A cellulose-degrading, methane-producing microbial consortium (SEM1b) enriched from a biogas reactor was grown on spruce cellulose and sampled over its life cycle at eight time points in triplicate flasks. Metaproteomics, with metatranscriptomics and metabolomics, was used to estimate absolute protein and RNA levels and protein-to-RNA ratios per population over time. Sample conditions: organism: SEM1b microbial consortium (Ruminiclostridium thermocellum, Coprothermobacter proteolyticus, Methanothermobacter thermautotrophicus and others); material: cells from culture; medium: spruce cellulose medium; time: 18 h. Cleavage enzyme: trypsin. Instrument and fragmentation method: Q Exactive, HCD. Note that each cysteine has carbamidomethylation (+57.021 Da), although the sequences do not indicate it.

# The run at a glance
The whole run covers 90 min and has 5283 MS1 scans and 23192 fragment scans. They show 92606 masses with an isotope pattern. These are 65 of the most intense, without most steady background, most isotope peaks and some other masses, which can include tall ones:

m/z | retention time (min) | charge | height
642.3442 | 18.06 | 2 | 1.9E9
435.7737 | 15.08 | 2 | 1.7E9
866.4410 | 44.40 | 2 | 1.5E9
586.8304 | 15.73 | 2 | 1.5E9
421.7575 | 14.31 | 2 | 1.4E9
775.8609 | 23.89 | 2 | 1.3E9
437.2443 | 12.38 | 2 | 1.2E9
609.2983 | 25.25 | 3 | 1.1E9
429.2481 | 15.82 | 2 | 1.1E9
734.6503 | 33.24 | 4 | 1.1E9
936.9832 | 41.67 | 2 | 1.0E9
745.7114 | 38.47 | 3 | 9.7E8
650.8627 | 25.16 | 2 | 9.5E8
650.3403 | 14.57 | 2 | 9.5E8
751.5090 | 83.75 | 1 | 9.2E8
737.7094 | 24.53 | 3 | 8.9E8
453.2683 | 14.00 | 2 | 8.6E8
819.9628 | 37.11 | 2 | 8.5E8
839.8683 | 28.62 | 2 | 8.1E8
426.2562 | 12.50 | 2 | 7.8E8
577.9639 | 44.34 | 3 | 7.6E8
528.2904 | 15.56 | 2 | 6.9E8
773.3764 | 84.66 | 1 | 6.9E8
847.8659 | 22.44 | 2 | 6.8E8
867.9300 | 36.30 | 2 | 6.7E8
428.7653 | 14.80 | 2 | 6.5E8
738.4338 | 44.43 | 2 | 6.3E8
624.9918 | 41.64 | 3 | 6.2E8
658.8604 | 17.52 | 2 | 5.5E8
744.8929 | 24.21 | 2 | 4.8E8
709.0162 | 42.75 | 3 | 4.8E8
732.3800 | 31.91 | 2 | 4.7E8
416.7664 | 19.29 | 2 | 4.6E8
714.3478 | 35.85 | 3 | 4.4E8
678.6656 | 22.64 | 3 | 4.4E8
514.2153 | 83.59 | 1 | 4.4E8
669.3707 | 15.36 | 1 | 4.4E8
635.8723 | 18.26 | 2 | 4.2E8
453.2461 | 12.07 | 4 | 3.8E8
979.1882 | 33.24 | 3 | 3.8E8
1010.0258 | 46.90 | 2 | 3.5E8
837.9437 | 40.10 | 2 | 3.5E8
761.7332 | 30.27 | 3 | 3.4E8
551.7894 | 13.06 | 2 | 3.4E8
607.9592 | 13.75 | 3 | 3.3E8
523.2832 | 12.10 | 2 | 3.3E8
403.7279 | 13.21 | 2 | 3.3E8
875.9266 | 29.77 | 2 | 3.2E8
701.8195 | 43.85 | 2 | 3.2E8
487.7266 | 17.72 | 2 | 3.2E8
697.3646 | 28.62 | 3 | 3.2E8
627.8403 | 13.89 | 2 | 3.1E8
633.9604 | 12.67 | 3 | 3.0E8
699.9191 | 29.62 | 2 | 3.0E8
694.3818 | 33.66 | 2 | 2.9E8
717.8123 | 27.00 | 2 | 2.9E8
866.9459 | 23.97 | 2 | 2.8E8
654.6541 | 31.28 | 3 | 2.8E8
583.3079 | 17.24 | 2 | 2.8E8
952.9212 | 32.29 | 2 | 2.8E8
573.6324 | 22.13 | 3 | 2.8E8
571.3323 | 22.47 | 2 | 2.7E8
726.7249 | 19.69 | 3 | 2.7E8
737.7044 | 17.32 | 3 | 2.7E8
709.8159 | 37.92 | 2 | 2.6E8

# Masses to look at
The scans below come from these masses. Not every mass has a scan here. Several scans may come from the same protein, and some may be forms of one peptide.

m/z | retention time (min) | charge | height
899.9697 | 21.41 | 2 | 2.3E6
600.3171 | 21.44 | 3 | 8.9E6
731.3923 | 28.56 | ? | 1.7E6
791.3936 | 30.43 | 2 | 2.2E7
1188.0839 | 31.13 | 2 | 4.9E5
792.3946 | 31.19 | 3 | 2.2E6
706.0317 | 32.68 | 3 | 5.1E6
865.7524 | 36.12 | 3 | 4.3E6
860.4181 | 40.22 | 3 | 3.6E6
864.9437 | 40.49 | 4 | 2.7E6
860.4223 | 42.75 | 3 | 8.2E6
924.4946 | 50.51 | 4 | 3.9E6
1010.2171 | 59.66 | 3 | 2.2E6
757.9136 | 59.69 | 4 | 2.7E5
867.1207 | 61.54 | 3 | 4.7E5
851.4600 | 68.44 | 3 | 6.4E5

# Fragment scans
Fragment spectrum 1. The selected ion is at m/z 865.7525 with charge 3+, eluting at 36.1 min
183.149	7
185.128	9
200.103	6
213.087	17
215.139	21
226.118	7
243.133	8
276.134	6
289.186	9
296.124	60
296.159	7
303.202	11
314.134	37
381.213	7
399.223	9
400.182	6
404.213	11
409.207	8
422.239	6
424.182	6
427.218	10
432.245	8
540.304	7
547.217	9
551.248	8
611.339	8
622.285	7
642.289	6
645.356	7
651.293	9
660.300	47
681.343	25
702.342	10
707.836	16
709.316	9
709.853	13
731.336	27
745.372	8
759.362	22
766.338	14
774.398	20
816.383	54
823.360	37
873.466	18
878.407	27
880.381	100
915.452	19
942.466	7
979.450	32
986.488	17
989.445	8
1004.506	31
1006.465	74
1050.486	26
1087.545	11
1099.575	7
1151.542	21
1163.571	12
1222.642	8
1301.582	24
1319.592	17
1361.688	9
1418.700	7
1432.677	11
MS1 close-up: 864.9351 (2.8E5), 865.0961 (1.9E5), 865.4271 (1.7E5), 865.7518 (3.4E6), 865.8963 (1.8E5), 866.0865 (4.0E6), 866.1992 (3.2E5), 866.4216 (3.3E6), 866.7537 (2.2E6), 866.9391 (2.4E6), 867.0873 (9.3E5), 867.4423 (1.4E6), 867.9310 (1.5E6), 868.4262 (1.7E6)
Interpreted peaks: y10 (880.381); b10 (1006.465); internal PDT-H2O (296.124); y10-CH4SO (816.383); b7 (660.300); y9 (823.360); internal PDT (314.134); y11 (979.450); b8 (731.336); b9 (878.407); y12 (1050.486); b13-H2O (1301.582); y9-CH4SO (759.362); internal TI (215.139); y11-CH4SO (915.452); internal PD (213.087); b13 (1319.592); y12-CH4SO (986.488); y8 (766.338); y13 (1163.571); b14 (1432.677); y4 (404.213); y8-CH4SO (702.342); internal PDTI (427.218); y3 (289.186); y7 (709.316); b6 (547.217); internal LA (185.128); y5 (551.248); internal PDTIIA (611.339); b10-NH3 (989.445); y13-CH4SO (1099.575); y6 (622.285); internal PDTII (540.304); internal QP (226.118); b10-CH4SO (942.466); b5 (400.182); internal FQ (276.134); b3 (200.103); b7-H2O (642.289)
Plausible peptides:
  AGAAEM[Oxidation]LAFQPDTIIAVGGGSAM[Oxidation]DAAK: 99%

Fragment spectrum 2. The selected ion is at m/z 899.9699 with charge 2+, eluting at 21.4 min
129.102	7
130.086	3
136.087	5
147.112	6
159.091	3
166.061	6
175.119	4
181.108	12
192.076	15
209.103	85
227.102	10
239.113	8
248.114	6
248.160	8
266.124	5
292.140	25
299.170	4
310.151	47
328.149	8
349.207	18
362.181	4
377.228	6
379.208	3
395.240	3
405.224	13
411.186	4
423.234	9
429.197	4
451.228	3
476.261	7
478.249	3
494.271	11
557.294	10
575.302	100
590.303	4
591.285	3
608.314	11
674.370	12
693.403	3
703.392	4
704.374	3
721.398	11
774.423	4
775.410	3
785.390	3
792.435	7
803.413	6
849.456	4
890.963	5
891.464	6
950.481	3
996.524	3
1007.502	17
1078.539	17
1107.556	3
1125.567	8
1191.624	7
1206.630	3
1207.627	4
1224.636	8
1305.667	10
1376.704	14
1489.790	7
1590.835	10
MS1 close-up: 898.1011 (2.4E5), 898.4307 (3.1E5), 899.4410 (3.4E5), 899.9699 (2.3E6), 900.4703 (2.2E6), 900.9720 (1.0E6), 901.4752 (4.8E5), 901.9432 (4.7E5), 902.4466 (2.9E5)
Interpreted peaks: y5 (575.302); b2 (209.103); b3 (310.151); b3-H2O (292.140); y3 (349.207); y10 (1078.539); y9 (1007.502); y13 (1376.704); b4-H2O (405.224); y6 (674.370); a2 (181.108); b7 (721.398); b5 (494.271); b6 (608.314); y5-H2O (557.294); y12 (1305.667); y15 (1590.835); internal PE (227.102); b4 (423.234); y2 (248.160); internal PET (328.149); b11 (1125.567); internal HT (239.113); b12 (1224.636); y14 (1489.790); b8 (792.435); y1-H2O (129.102); y11 (1191.624); b5-H2O (476.261); precursor-H2O++ iso1 (891.464); y1 (147.112); y7 (803.413); precursor-H2O++ (890.963); b7-H2O (703.392); internal PETT (429.197); b6-H2O (590.303); b9 (849.456); b8-H2O (774.423); internal IAN (299.170); b12-H2O iso1 (1207.627); b10 (996.524); a7 (693.403); y1-NH3 (130.086); a4 (395.240); b6-NH3 (591.285); y8 (950.481); y4 (478.249); b7-NH3 (704.374); b12-H2O (1206.630); b8-NH3 (775.410); b11-H2O (1107.556)
Plausible peptides:
  AHTIANLAGFEVPETTK: 99%

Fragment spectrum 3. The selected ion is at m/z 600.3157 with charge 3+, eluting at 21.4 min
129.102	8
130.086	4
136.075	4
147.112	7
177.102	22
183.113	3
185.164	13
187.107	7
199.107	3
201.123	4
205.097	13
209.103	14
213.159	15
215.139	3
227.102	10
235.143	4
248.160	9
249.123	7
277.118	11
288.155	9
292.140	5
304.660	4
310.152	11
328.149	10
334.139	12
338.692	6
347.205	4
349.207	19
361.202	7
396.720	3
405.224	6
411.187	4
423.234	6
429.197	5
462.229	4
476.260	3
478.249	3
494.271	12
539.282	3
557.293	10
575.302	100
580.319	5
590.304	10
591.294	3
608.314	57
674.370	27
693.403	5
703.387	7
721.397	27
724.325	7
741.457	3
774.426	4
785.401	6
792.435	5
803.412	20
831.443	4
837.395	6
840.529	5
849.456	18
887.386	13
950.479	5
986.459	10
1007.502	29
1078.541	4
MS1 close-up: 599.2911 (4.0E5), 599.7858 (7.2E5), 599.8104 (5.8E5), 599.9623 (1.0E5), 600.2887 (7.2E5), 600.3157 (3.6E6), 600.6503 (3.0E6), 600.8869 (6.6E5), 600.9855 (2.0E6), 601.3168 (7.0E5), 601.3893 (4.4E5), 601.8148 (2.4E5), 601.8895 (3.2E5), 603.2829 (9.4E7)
Same neutral mass as scan 2, in a different charge state and at about the same time. The peaks in common include that scan's y3, y4, y5, y6, y7, y8, y9 and y10.
Interpreted peaks: y5 (575.302); b6 (608.314); y9 (1007.502); b7 (721.397); y6 (674.370); internal GF-CO (177.102); y7 (803.412); y3 (349.207); b9 (849.456); b2 (209.103); internal GF (205.097); internal GFE (334.139); b5 (494.271); internal FE (277.118); b3 (310.152); internal PE (227.102); internal PET (328.149); b6-H2O (590.304); y5-H2O (557.293); y2 (248.160); y5++ (288.155); y1-H2O (129.102); b7-H2O (703.387); b7++ (361.202); y1 (147.112); internal FE-CO (249.123); b4 (423.234); y7-H2O (785.401); b4-H2O (405.224); y8 (950.479); b8 (792.435); internal PETT (429.197); a7 (693.403); b3-H2O (292.140); a6 (580.319); y1-NH3 (130.086); y10 (1078.541); b9-H2O (831.443); b8-H2O (774.426); b6++ (304.660); y4 (478.249); internal PE-CO (199.107); internal TI (215.139); b5-H2O (476.260); b8++ (396.720)
Plausible peptides:
  AHTIANLAGFEVPETTK: 99%

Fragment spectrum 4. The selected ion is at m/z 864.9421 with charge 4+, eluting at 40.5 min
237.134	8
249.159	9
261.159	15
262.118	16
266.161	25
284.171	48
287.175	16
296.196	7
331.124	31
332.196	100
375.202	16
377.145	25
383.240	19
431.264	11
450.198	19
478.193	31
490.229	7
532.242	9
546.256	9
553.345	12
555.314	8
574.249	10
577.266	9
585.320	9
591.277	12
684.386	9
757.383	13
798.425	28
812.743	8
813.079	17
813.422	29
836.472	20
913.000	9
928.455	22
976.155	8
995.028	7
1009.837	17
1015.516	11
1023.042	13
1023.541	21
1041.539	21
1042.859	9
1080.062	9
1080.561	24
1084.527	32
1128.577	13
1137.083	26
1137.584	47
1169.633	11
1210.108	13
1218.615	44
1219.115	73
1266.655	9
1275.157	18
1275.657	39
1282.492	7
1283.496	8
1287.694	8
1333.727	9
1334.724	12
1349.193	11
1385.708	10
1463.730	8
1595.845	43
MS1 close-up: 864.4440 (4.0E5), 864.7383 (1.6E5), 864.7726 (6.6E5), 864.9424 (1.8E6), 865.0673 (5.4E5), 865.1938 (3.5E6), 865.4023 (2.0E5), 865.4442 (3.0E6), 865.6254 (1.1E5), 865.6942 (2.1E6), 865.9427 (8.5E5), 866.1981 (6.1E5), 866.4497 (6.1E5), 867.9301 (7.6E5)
Interpreted peaks: b3 (332.196); y21++ iso1 (1219.115); y2 (284.171); y20++ iso1 (1137.584); y21++ (1218.615); y14 (1595.845); y22++ iso1 (1275.657); internal TDN (331.124); internal TDNF (478.193); y7 (813.422); y14++ (798.425); y20++ (1137.083); internal DNF (377.145); y2-H2O (266.161); y8 (928.455); y9 (1041.539); y18++ iso1 (1023.541); y3 (383.240); y22++ (1275.157); y21+++ iso1 (813.079); internal NFL (375.202); internal NF (262.118); internal FI (261.159); y21-NH3++ (1210.108); y18++ (1023.042); y20-NH3++ (1128.577); y5 (553.345); b4 (431.264); y10 (1169.633); y12 (1385.708); y11-H2O (1266.655); y6 (684.386); y10++ (585.320); y16++ (913.000); y19++ (1080.062); internal PITDK (555.314); internal VH (237.134); y21+++ (812.743); internal DNFL (490.229)
Plausible peptides:
  AFIVTDNFLYNNGYTKPITDKLDEMGIVHK: 99%

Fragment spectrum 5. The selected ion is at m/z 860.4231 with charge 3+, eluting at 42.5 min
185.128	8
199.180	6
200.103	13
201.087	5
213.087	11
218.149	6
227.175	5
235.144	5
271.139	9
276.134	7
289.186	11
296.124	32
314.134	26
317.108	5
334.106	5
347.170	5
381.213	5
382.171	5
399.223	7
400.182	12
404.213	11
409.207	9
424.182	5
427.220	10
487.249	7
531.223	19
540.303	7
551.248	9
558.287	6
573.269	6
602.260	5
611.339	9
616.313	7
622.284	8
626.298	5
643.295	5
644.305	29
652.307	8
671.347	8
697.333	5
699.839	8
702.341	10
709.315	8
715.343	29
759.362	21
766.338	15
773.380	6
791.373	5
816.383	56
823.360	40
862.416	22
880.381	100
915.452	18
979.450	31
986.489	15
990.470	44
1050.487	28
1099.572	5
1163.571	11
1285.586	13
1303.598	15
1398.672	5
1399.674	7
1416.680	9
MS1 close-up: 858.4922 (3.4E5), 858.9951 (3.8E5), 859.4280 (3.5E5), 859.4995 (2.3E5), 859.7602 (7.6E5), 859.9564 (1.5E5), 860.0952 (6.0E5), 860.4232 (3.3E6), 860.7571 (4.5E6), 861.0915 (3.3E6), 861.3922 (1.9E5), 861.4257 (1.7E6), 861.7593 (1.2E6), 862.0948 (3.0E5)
Against scan 1, this peptide measures about 15.99 Da lighter. Recurring here: scan 1's y6, y7, y8, y9, y10, y11, y12 and y13. Moved by the same mass: scan 1's b6 to 531.223, b7 to 644.305, b8 to 715.343, b9 to 862.416, b10 to 990.470.
Interpreted peaks: y10 (880.381); y10-CH4SO (816.383); b10 (990.470); y9 (823.360); internal PDT-H2O (296.124); y11 (979.450); b8 (715.343); b7 (644.305); y12 (1050.487); internal PDT (314.134); b9 (862.416); y9-CH4SO (759.362); b6 (531.223); y11-CH4SO (915.452); y12-CH4SO (986.489); b13 (1303.598); y8 (766.338); b13-H2O (1285.586); b3 (200.103); b5 (400.182); internal PD (213.087); y13 (1163.571); y4 (404.213); y3 (289.186); y8-CH4SO (702.341); internal PDTI (427.220); b14 (1416.680); internal PDTIIA (611.339); b4 (271.139); y5 (551.248); internal LA (185.128); y7 (709.315); y6 (622.284); internal FQ (276.134); internal PDTII (540.303); a7 (616.313); y5-CH4SO (487.249); b14-H2O iso1 (1399.674); internal II-CO (199.180); y6-CH4SO (558.287); y2 (218.149); internal AE (201.087); y13-CH4SO (1099.572); internal AFQ (347.170); b14-H2O (1398.672); internal AM[Oxidation]D (334.106); b8-H2O (697.333); b5-H2O (382.171); b7-H2O (626.298); internal II (227.175)
Plausible peptides:
  AGAAEMLAFQPDTIIAVGGGSAM[Oxidation]DAAK: 99%

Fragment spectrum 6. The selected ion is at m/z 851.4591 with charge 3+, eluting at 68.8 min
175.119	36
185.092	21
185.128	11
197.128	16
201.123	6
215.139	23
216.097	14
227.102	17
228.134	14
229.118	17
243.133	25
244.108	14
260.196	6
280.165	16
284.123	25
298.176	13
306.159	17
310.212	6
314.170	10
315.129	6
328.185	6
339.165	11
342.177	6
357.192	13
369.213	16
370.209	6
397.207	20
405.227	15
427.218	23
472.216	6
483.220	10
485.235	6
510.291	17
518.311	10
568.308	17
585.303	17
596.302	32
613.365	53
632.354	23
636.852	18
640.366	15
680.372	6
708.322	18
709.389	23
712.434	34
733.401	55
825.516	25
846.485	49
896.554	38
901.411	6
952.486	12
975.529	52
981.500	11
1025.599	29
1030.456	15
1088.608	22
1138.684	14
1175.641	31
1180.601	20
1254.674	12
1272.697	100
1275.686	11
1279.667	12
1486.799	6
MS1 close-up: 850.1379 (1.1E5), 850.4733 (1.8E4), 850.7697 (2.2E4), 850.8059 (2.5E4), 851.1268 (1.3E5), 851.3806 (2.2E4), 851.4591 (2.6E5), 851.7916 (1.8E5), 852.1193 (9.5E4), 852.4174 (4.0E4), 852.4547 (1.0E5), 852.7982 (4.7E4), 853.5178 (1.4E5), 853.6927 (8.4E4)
Interpreted peaks: y11 (1272.697); y6 (733.401); y8 (975.529); y7 (846.485); y1 (175.119); b7 (596.302); y10 (1175.641); internal LE (243.133); internal PEG (284.123); internal LT (215.139); y5 (632.354); internal PSLE (427.218); b8 (709.389); y9 (1088.608); internal PS (185.092); internal PEGI (397.207); b12 (1180.601); y11++ (636.852); y2 (306.159); internal ID (229.118); internal PEGII (510.291); internal PE (227.102); a7 (568.308); internal PSL-H2O (280.165); internal VP (197.128); y3 (405.227); internal TN (216.097); internal GW (244.108); internal NL (228.134); internal PSL (298.176); internal IGW (357.192); b10 (952.486); b13 (1279.667); b6 (483.220); y4 (518.311); internal SL (201.123); y13 (1486.799); internal GWID (472.216); internal IDV (328.185)
Plausible peptides:
  AGAPEGIIGWIDVPSLELTNLVMR as its M+1 isotope: 99%

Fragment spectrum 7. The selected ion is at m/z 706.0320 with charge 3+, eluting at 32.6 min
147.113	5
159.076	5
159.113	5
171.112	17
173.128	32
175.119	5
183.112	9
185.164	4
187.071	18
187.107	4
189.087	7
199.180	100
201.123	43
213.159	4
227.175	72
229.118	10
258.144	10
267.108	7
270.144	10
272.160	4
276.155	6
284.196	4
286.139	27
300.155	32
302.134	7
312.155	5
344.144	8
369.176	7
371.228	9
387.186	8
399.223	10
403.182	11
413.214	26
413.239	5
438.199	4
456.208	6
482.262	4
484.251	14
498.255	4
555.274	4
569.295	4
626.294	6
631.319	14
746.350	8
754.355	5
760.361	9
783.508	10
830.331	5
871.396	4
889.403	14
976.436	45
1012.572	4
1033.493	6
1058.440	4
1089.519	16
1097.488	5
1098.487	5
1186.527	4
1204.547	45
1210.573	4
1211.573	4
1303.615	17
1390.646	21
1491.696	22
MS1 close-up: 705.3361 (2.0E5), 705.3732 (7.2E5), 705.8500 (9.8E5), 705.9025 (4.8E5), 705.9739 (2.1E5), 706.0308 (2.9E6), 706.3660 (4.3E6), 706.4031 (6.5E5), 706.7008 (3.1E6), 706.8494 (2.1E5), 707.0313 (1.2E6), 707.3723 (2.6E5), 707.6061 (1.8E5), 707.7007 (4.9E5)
Interpreted peaks: a2 (199.180); b2 (227.175); y10 (1204.547); y8 (976.436); internal VT (201.123); internal VT-CO (173.128); internal IGE (300.155); internal GEV (286.139); y3 (413.214); y13 (1491.696); y12 (1390.646); internal GE (187.071); y11 (1303.615); internal IG (171.112); y9 (1089.519); y4 (484.251); y5 (631.319); y7 (889.403); internal TSVD (403.182); internal EV (229.118); internal IGEV (399.223); y2-H2O (258.144); y6 (760.361); internal VT-H2O (183.112); internal GEVT (387.186); y13++ (746.350); internal HE (267.108); internal TS (189.087); internal SVD (302.134); y2 (276.155); y1 (147.113); internal GE-CO (159.076); internal LIGE (413.239); internal SV-CO (159.113); internal SV (187.107); y7-H2O (871.396); internal LIG (284.196); y10-H2O (1186.527)
Plausible peptides:
  ILIGEVTSVDISEEFAHEK: 99%

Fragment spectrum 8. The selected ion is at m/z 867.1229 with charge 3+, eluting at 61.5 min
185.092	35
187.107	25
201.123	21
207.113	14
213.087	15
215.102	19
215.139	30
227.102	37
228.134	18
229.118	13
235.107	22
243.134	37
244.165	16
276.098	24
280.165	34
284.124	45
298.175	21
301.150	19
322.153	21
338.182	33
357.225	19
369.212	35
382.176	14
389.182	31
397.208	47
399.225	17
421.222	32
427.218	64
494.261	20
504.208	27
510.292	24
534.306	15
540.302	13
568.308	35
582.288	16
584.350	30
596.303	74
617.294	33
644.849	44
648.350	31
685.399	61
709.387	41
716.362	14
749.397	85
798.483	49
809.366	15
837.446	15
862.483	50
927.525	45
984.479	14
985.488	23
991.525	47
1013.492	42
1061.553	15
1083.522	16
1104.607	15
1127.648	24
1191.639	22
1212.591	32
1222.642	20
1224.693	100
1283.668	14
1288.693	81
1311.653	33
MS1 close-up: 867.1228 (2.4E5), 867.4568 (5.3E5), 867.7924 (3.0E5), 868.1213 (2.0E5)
Interpreted peaks: y11-CH4SO (1224.693); y6 (749.397); y11 (1288.693); b7 (596.303); internal PSLE (427.218); y6-CH4SO (685.399); y7 (862.483); y7-CH4SO (798.483); y8 (991.525); internal PEGI (397.208); y8-CH4SO (927.525); internal PEG (284.124); y11++ (644.849); b8 (709.387); a7 (568.308); internal PSL-H2O (280.165); b13 (1311.653); y3 (421.222); b12 (1212.591); y5 (648.350); internal IGW[Dioxidation] (389.182); y5-CH4SO (584.350); internal GW[Dioxidation]ID (504.208); internal PEGII (510.292); y10-CH4SO (1127.648); y10 (1191.639); internal PSL (298.175); y2 (322.153); y3-CH4SO (357.225); y9 (1104.607); y4 (534.306); a13 (1283.668); b10 (984.479); internal PSLEL (540.302)
Plausible peptides:
  AGAPEGIIGW[Dioxidation]IDVPSLELTNLVM[Oxidation]R: 85%

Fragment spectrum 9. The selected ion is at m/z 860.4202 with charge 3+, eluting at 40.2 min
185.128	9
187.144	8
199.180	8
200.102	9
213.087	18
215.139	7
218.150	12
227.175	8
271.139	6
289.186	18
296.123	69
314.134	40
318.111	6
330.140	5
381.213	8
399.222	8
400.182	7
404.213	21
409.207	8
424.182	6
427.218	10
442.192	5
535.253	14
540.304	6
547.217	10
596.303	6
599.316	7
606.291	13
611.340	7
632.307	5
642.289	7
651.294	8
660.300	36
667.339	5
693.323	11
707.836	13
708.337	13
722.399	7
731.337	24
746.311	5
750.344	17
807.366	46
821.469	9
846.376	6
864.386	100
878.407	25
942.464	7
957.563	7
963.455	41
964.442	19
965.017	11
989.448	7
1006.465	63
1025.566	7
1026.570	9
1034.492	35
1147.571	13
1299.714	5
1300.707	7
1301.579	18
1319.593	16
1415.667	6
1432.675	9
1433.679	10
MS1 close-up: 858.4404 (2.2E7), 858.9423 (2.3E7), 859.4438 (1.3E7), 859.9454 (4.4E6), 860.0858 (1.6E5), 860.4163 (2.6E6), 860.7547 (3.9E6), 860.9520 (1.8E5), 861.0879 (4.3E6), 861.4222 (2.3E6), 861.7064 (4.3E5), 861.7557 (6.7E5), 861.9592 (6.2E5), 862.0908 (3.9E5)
Same precursor as scan 5, but 2 min earlier. A modification may sit on another residue here, which would move the fragments between the two sites. The peaks in common include scan 5's b3, b4, b5, y2, y3 and y4.
Interpreted peaks: y10 (864.386); internal PDT-H2O (296.123); b10 (1006.465); y9 (807.366); y11 (963.455); internal PDT (314.134); b7 (660.300); y12 (1034.492); b9 (878.407); b8 (731.337); y4 (404.213); internal PD (213.087); y3 (289.186); b13-H2O (1301.579); y8 (750.344); b13 (1319.593); y5 (535.253); y13 (1147.571); y6 (606.291); y2 (218.150); y7 (693.323); b6 (547.217); b14 iso1 (1433.679); internal PDTI (427.218); internal LA (185.128); b14 (1432.675); b3 (200.102); internal II-CO (199.180); internal II (227.175); internal TI-CO (187.144); b7-H2O (642.289); b10-CH4SO (942.464); internal TI (215.139); internal PDTIIA (611.340); b5 (400.182); y10-H2O (846.376); y10-NH3++ (424.182); b7-CH4SO (596.303); internal PDTII (540.304); b4 (271.139); internal AMD (318.111); b8-CH4SO (667.339); internal QPDT (442.192); a7 (632.307)
Plausible peptides:
  AGAAEM[Oxidation]LAFQPDTIIAVGGGSAMDAAK: 99%

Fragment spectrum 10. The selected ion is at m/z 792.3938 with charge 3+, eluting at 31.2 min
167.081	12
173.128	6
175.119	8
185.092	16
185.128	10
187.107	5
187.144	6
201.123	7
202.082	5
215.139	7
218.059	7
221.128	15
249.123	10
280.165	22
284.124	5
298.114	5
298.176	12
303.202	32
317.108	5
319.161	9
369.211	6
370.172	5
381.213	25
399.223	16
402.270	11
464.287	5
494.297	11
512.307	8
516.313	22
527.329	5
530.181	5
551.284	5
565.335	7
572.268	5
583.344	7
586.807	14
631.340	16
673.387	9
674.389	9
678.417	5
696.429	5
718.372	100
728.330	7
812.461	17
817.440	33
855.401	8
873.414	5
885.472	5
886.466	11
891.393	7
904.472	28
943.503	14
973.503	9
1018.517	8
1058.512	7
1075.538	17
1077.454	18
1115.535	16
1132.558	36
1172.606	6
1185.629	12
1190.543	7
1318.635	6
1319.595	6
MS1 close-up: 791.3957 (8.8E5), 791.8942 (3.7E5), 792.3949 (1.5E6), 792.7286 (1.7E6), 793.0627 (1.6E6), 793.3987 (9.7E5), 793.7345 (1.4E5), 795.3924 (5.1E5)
Interpreted peaks: y7 (718.372); y12 (1132.558); y8 (817.440); y3 (303.202); y9 (904.472); y5 (516.313); internal PSL-H2O (280.165); y11 (1075.538); internal PSLT (399.223); y6 (631.340); y12-NH3 (1115.535); internal PS (185.092); internal PS-H2O (167.081); internal PSL (298.176); y4 (402.270); y9-H2O (886.466); b2 (185.128); y10 (1018.517); internal PSLTL (512.307); internal GC (218.059); b6 (583.344); internal LT (215.139); internal SL (201.123); b6-H2O (565.335); y11-NH3 (1058.512); b4 (369.211); y13 (1318.635); internal SL-CO (173.128); internal LT-CO (187.144); internal NS (202.082); b5-H2O (464.287); b7 (696.429); b7-H2O (678.417); internal SDN (317.108); internal SV (187.107)
Plausible peptides:
  LAPSLTLGCGSWGGNSVSDNVGVK: 99%

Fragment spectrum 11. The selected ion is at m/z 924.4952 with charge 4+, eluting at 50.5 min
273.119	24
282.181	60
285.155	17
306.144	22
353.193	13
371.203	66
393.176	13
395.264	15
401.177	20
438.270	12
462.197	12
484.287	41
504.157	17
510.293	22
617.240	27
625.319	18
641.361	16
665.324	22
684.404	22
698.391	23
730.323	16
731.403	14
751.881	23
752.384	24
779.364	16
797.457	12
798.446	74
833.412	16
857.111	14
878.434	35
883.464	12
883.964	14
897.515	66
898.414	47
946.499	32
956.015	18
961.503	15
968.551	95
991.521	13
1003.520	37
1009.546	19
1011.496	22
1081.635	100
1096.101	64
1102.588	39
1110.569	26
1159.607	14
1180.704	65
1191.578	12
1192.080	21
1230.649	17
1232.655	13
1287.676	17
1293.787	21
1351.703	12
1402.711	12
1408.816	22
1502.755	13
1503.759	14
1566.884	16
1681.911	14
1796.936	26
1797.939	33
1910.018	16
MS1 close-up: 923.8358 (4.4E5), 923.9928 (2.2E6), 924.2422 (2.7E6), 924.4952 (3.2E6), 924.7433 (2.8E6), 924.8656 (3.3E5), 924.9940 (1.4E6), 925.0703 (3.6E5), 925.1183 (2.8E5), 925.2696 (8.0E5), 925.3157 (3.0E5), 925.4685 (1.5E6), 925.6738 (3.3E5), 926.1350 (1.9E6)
Interpreted peaks: y10 (1081.635); y9 (968.551); y7 (798.446); y8 (897.515); y3 (371.203); y11 (1180.704); y21++ (1096.101); internal PAI (282.181); y4 (484.287); b12 (1102.588); b11 (1003.520); y17 iso1 (1797.939); b10 (946.499); y17 (1796.936); b17++ iso1 (752.384); internal GNT (273.119); b17++ (751.881); y6 (684.404); y13 (1408.816); internal PAIID (510.293); b3 (306.144); b7 (665.324); y12 (1293.787); b26-NH3++ (1192.080); internal PAIIDD (625.319); internal AVN (285.155); b15 (1287.676); b14 (1230.649); y18 (1910.018); y15 (1566.884); b9 (833.412); internal PAII (395.264); b20-NH3++ (883.964); y16 (1681.911); b13 (1159.607); b17 iso1 (1503.759); b17 (1502.755); b4 (393.176); y3-H2O (353.193); internal PAIGV (438.270); b5-H2O (462.197); b20-H2O++ (883.464); b26-H2O++ (1191.578)
Plausible peptides:
  AAYSSGKPAIGVGAGNTPAIIDDSADIVLAVNSIIHSK as its M+2 isotope: 95%

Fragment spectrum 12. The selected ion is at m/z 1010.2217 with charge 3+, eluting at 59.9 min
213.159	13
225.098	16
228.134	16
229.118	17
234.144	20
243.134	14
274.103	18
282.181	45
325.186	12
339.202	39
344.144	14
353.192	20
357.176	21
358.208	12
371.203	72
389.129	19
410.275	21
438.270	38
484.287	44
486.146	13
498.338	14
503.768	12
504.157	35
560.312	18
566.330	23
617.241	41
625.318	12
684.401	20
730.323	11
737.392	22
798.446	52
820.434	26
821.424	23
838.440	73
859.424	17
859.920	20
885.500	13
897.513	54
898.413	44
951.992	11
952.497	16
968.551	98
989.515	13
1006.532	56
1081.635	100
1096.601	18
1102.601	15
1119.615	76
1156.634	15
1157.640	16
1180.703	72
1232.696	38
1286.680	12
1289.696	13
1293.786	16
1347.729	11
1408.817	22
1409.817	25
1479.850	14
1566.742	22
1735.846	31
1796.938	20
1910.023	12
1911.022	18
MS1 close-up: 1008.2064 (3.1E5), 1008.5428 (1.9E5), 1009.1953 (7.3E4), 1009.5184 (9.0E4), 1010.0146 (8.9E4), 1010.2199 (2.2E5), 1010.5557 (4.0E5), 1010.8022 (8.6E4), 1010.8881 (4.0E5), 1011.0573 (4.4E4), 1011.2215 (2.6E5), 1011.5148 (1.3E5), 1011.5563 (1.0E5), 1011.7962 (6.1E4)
Interpreted peaks: y10 (1081.635); y9 (968.551); b13 (1119.615); b10 (838.440); y3 (371.203); y11 (1180.703); b12 (1006.532); y8 (897.513); y7 (798.446); b3 (282.181); y4 (484.287); b4 (339.202); b5 (438.270); b14 (1232.696); b19 (1735.846); b10-H2O (820.434); y13 iso1 (1409.817); b7 (566.330); y13 (1408.817); b9 (737.392); a5 (410.275); y2 (234.144); y17 (1796.938); y6 (684.401); y3-H2O (353.192); internal DDSA (389.129); internal DSA (274.103); y18 iso1 (1911.022); internal ID (229.118); internal VGA (228.134); y12 (1293.786); internal HS (225.098); internal IDD (344.144); y14 (1479.850); internal IV (213.159); y18 (1910.023); internal PAIIDD (625.318); b15 (1347.729)
Plausible peptides:
  PAIGVGAGNTPAIIDDSADIVLAVNSIIHSK: 99%

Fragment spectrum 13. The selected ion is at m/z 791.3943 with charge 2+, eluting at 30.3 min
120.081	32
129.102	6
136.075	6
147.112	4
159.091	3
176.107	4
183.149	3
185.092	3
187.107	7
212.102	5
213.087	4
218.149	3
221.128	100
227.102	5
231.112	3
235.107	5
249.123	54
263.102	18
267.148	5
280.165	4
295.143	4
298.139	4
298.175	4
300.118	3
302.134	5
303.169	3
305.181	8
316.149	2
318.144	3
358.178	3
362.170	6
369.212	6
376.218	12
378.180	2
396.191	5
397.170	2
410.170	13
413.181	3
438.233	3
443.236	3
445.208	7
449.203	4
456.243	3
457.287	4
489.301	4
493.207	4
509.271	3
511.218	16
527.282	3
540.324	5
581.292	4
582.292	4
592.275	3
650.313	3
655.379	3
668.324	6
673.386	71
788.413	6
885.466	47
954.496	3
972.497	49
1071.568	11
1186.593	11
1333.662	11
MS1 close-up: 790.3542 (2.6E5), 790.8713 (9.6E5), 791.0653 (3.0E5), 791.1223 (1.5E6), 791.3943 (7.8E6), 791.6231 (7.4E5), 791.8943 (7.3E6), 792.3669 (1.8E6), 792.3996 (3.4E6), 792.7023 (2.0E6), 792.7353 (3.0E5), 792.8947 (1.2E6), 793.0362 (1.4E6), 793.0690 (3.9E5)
Interpreted peaks: a2 (221.128); y7 (673.386); b2 (249.123); y10 (972.497); y9 (885.466); imm F (120.081); internal FD (263.102); b4 (511.218); internal FFD (410.170); y4 (376.218); y13 (1333.662); y12 (1186.593); y11 (1071.568); y3 (305.181); internal VS (187.107); y1-H2O (129.102); internal FDV (362.170); internal PSLA (369.212); y8 (788.413); internal FD-CO (235.107); b3 (396.191); internal DVS (302.134); internal FF-CO (267.148); internal PD (213.087); b4-H2O (493.207); internal FDVS (449.203); internal PSL (298.175); y5 (489.301); internal PSL-H2O (280.165); internal PDPSLA (581.292); internal FF (295.143); y1 (147.112); y9++ (443.236); internal PSLAS (456.243); internal SP (185.092); y11-H2O++ (527.282); y7-H2O (655.379); b2-H2O (231.112); y2 (218.149); internal SPD (300.118); b5-H2O (592.275); b3-H2O (378.180); internal SPDP (397.170)
Plausible peptides:
  TFFDVSPDPSLASAK: 99%

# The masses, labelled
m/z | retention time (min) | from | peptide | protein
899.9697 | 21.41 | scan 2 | AHTIANLAGFEVPETTK | Aldehyde-alcohol dehydrogenase (A3DCI2)
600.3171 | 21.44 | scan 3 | AHTIANLAGFEVPETTK | Aldehyde-alcohol dehydrogenase (A3DCI2)
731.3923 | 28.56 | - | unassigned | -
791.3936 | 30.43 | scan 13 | TFFDVSPDPSLASAK | Aldehyde-alcohol dehydrogenase (A3DCI2)
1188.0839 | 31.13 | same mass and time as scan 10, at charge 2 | LAPSLTLGCGSWGGNSVSDNVGVK | Aldehyde-alcohol dehydrogenase (A3DCI2)
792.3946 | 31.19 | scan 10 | LAPSLTLGCGSWGGNSVSDNVGVK | Aldehyde-alcohol dehydrogenase (A3DCI2)
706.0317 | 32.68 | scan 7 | ILIGEVTSVDISEEFAHEK | Aldehyde-alcohol dehydrogenase (A3DCI2)
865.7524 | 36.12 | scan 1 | AGAAEM[Oxidation]LAFQPDTIIAVGGGSAM[Oxidation]DAAK | Aldehyde-alcohol dehydrogenase (A3DCI2)
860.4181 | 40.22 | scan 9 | AGAAEM[Oxidation]LAFQPDTIIAVGGGSAMDAAK | Aldehyde-alcohol dehydrogenase (A3DCI2)
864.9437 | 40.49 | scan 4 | AFIVTDNFLYNNGYTKPITDKLDEMGIVHK | Aldehyde-alcohol dehydrogenase (A3DCI2)
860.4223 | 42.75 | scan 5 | AGAAEMLAFQPDTIIAVGGGSAM[Oxidation]DAAK | Aldehyde-alcohol dehydrogenase (A3DCI2)
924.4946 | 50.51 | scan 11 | AAYSSGKPAIGVGAGNTPAIIDDSADIVLAVNSIIHSK as its M+2 isotope | Aldehyde-alcohol dehydrogenase (A3DCI2)
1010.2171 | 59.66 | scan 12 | PAIGVGAGNTPAIIDDSADIVLAVNSIIHSK | Aldehyde-alcohol dehydrogenase (A3DCI2)
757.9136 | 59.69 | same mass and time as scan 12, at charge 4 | PAIGVGAGNTPAIIDDSADIVLAVNSIIHSK | Aldehyde-alcohol dehydrogenase (A3DCI2)
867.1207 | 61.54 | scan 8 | AGAPEGIIGW[Dioxidation]IDVPSLELTNLVM[Oxidation]R | Aldehyde-alcohol dehydrogenase (A3DCI2)
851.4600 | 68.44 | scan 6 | AGAPEGIIGWIDVPSLELTNLVMR as its M+1 isotope | Aldehyde-alcohol dehydrogenase (A3DCI2)

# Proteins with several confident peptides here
- Scans 1, 2, 3, 4, 5, 6, 7, 8, 9, 10, 11, 12 and 13: 9 peptides of Aldehyde-alcohol dehydrogenase (Cthe_0423, A3DCI2, Acetivibrio thermocellus). These scans cover residues 168-191, 207-244, 307-342, 419-442 and 489-560 of its 873 residues.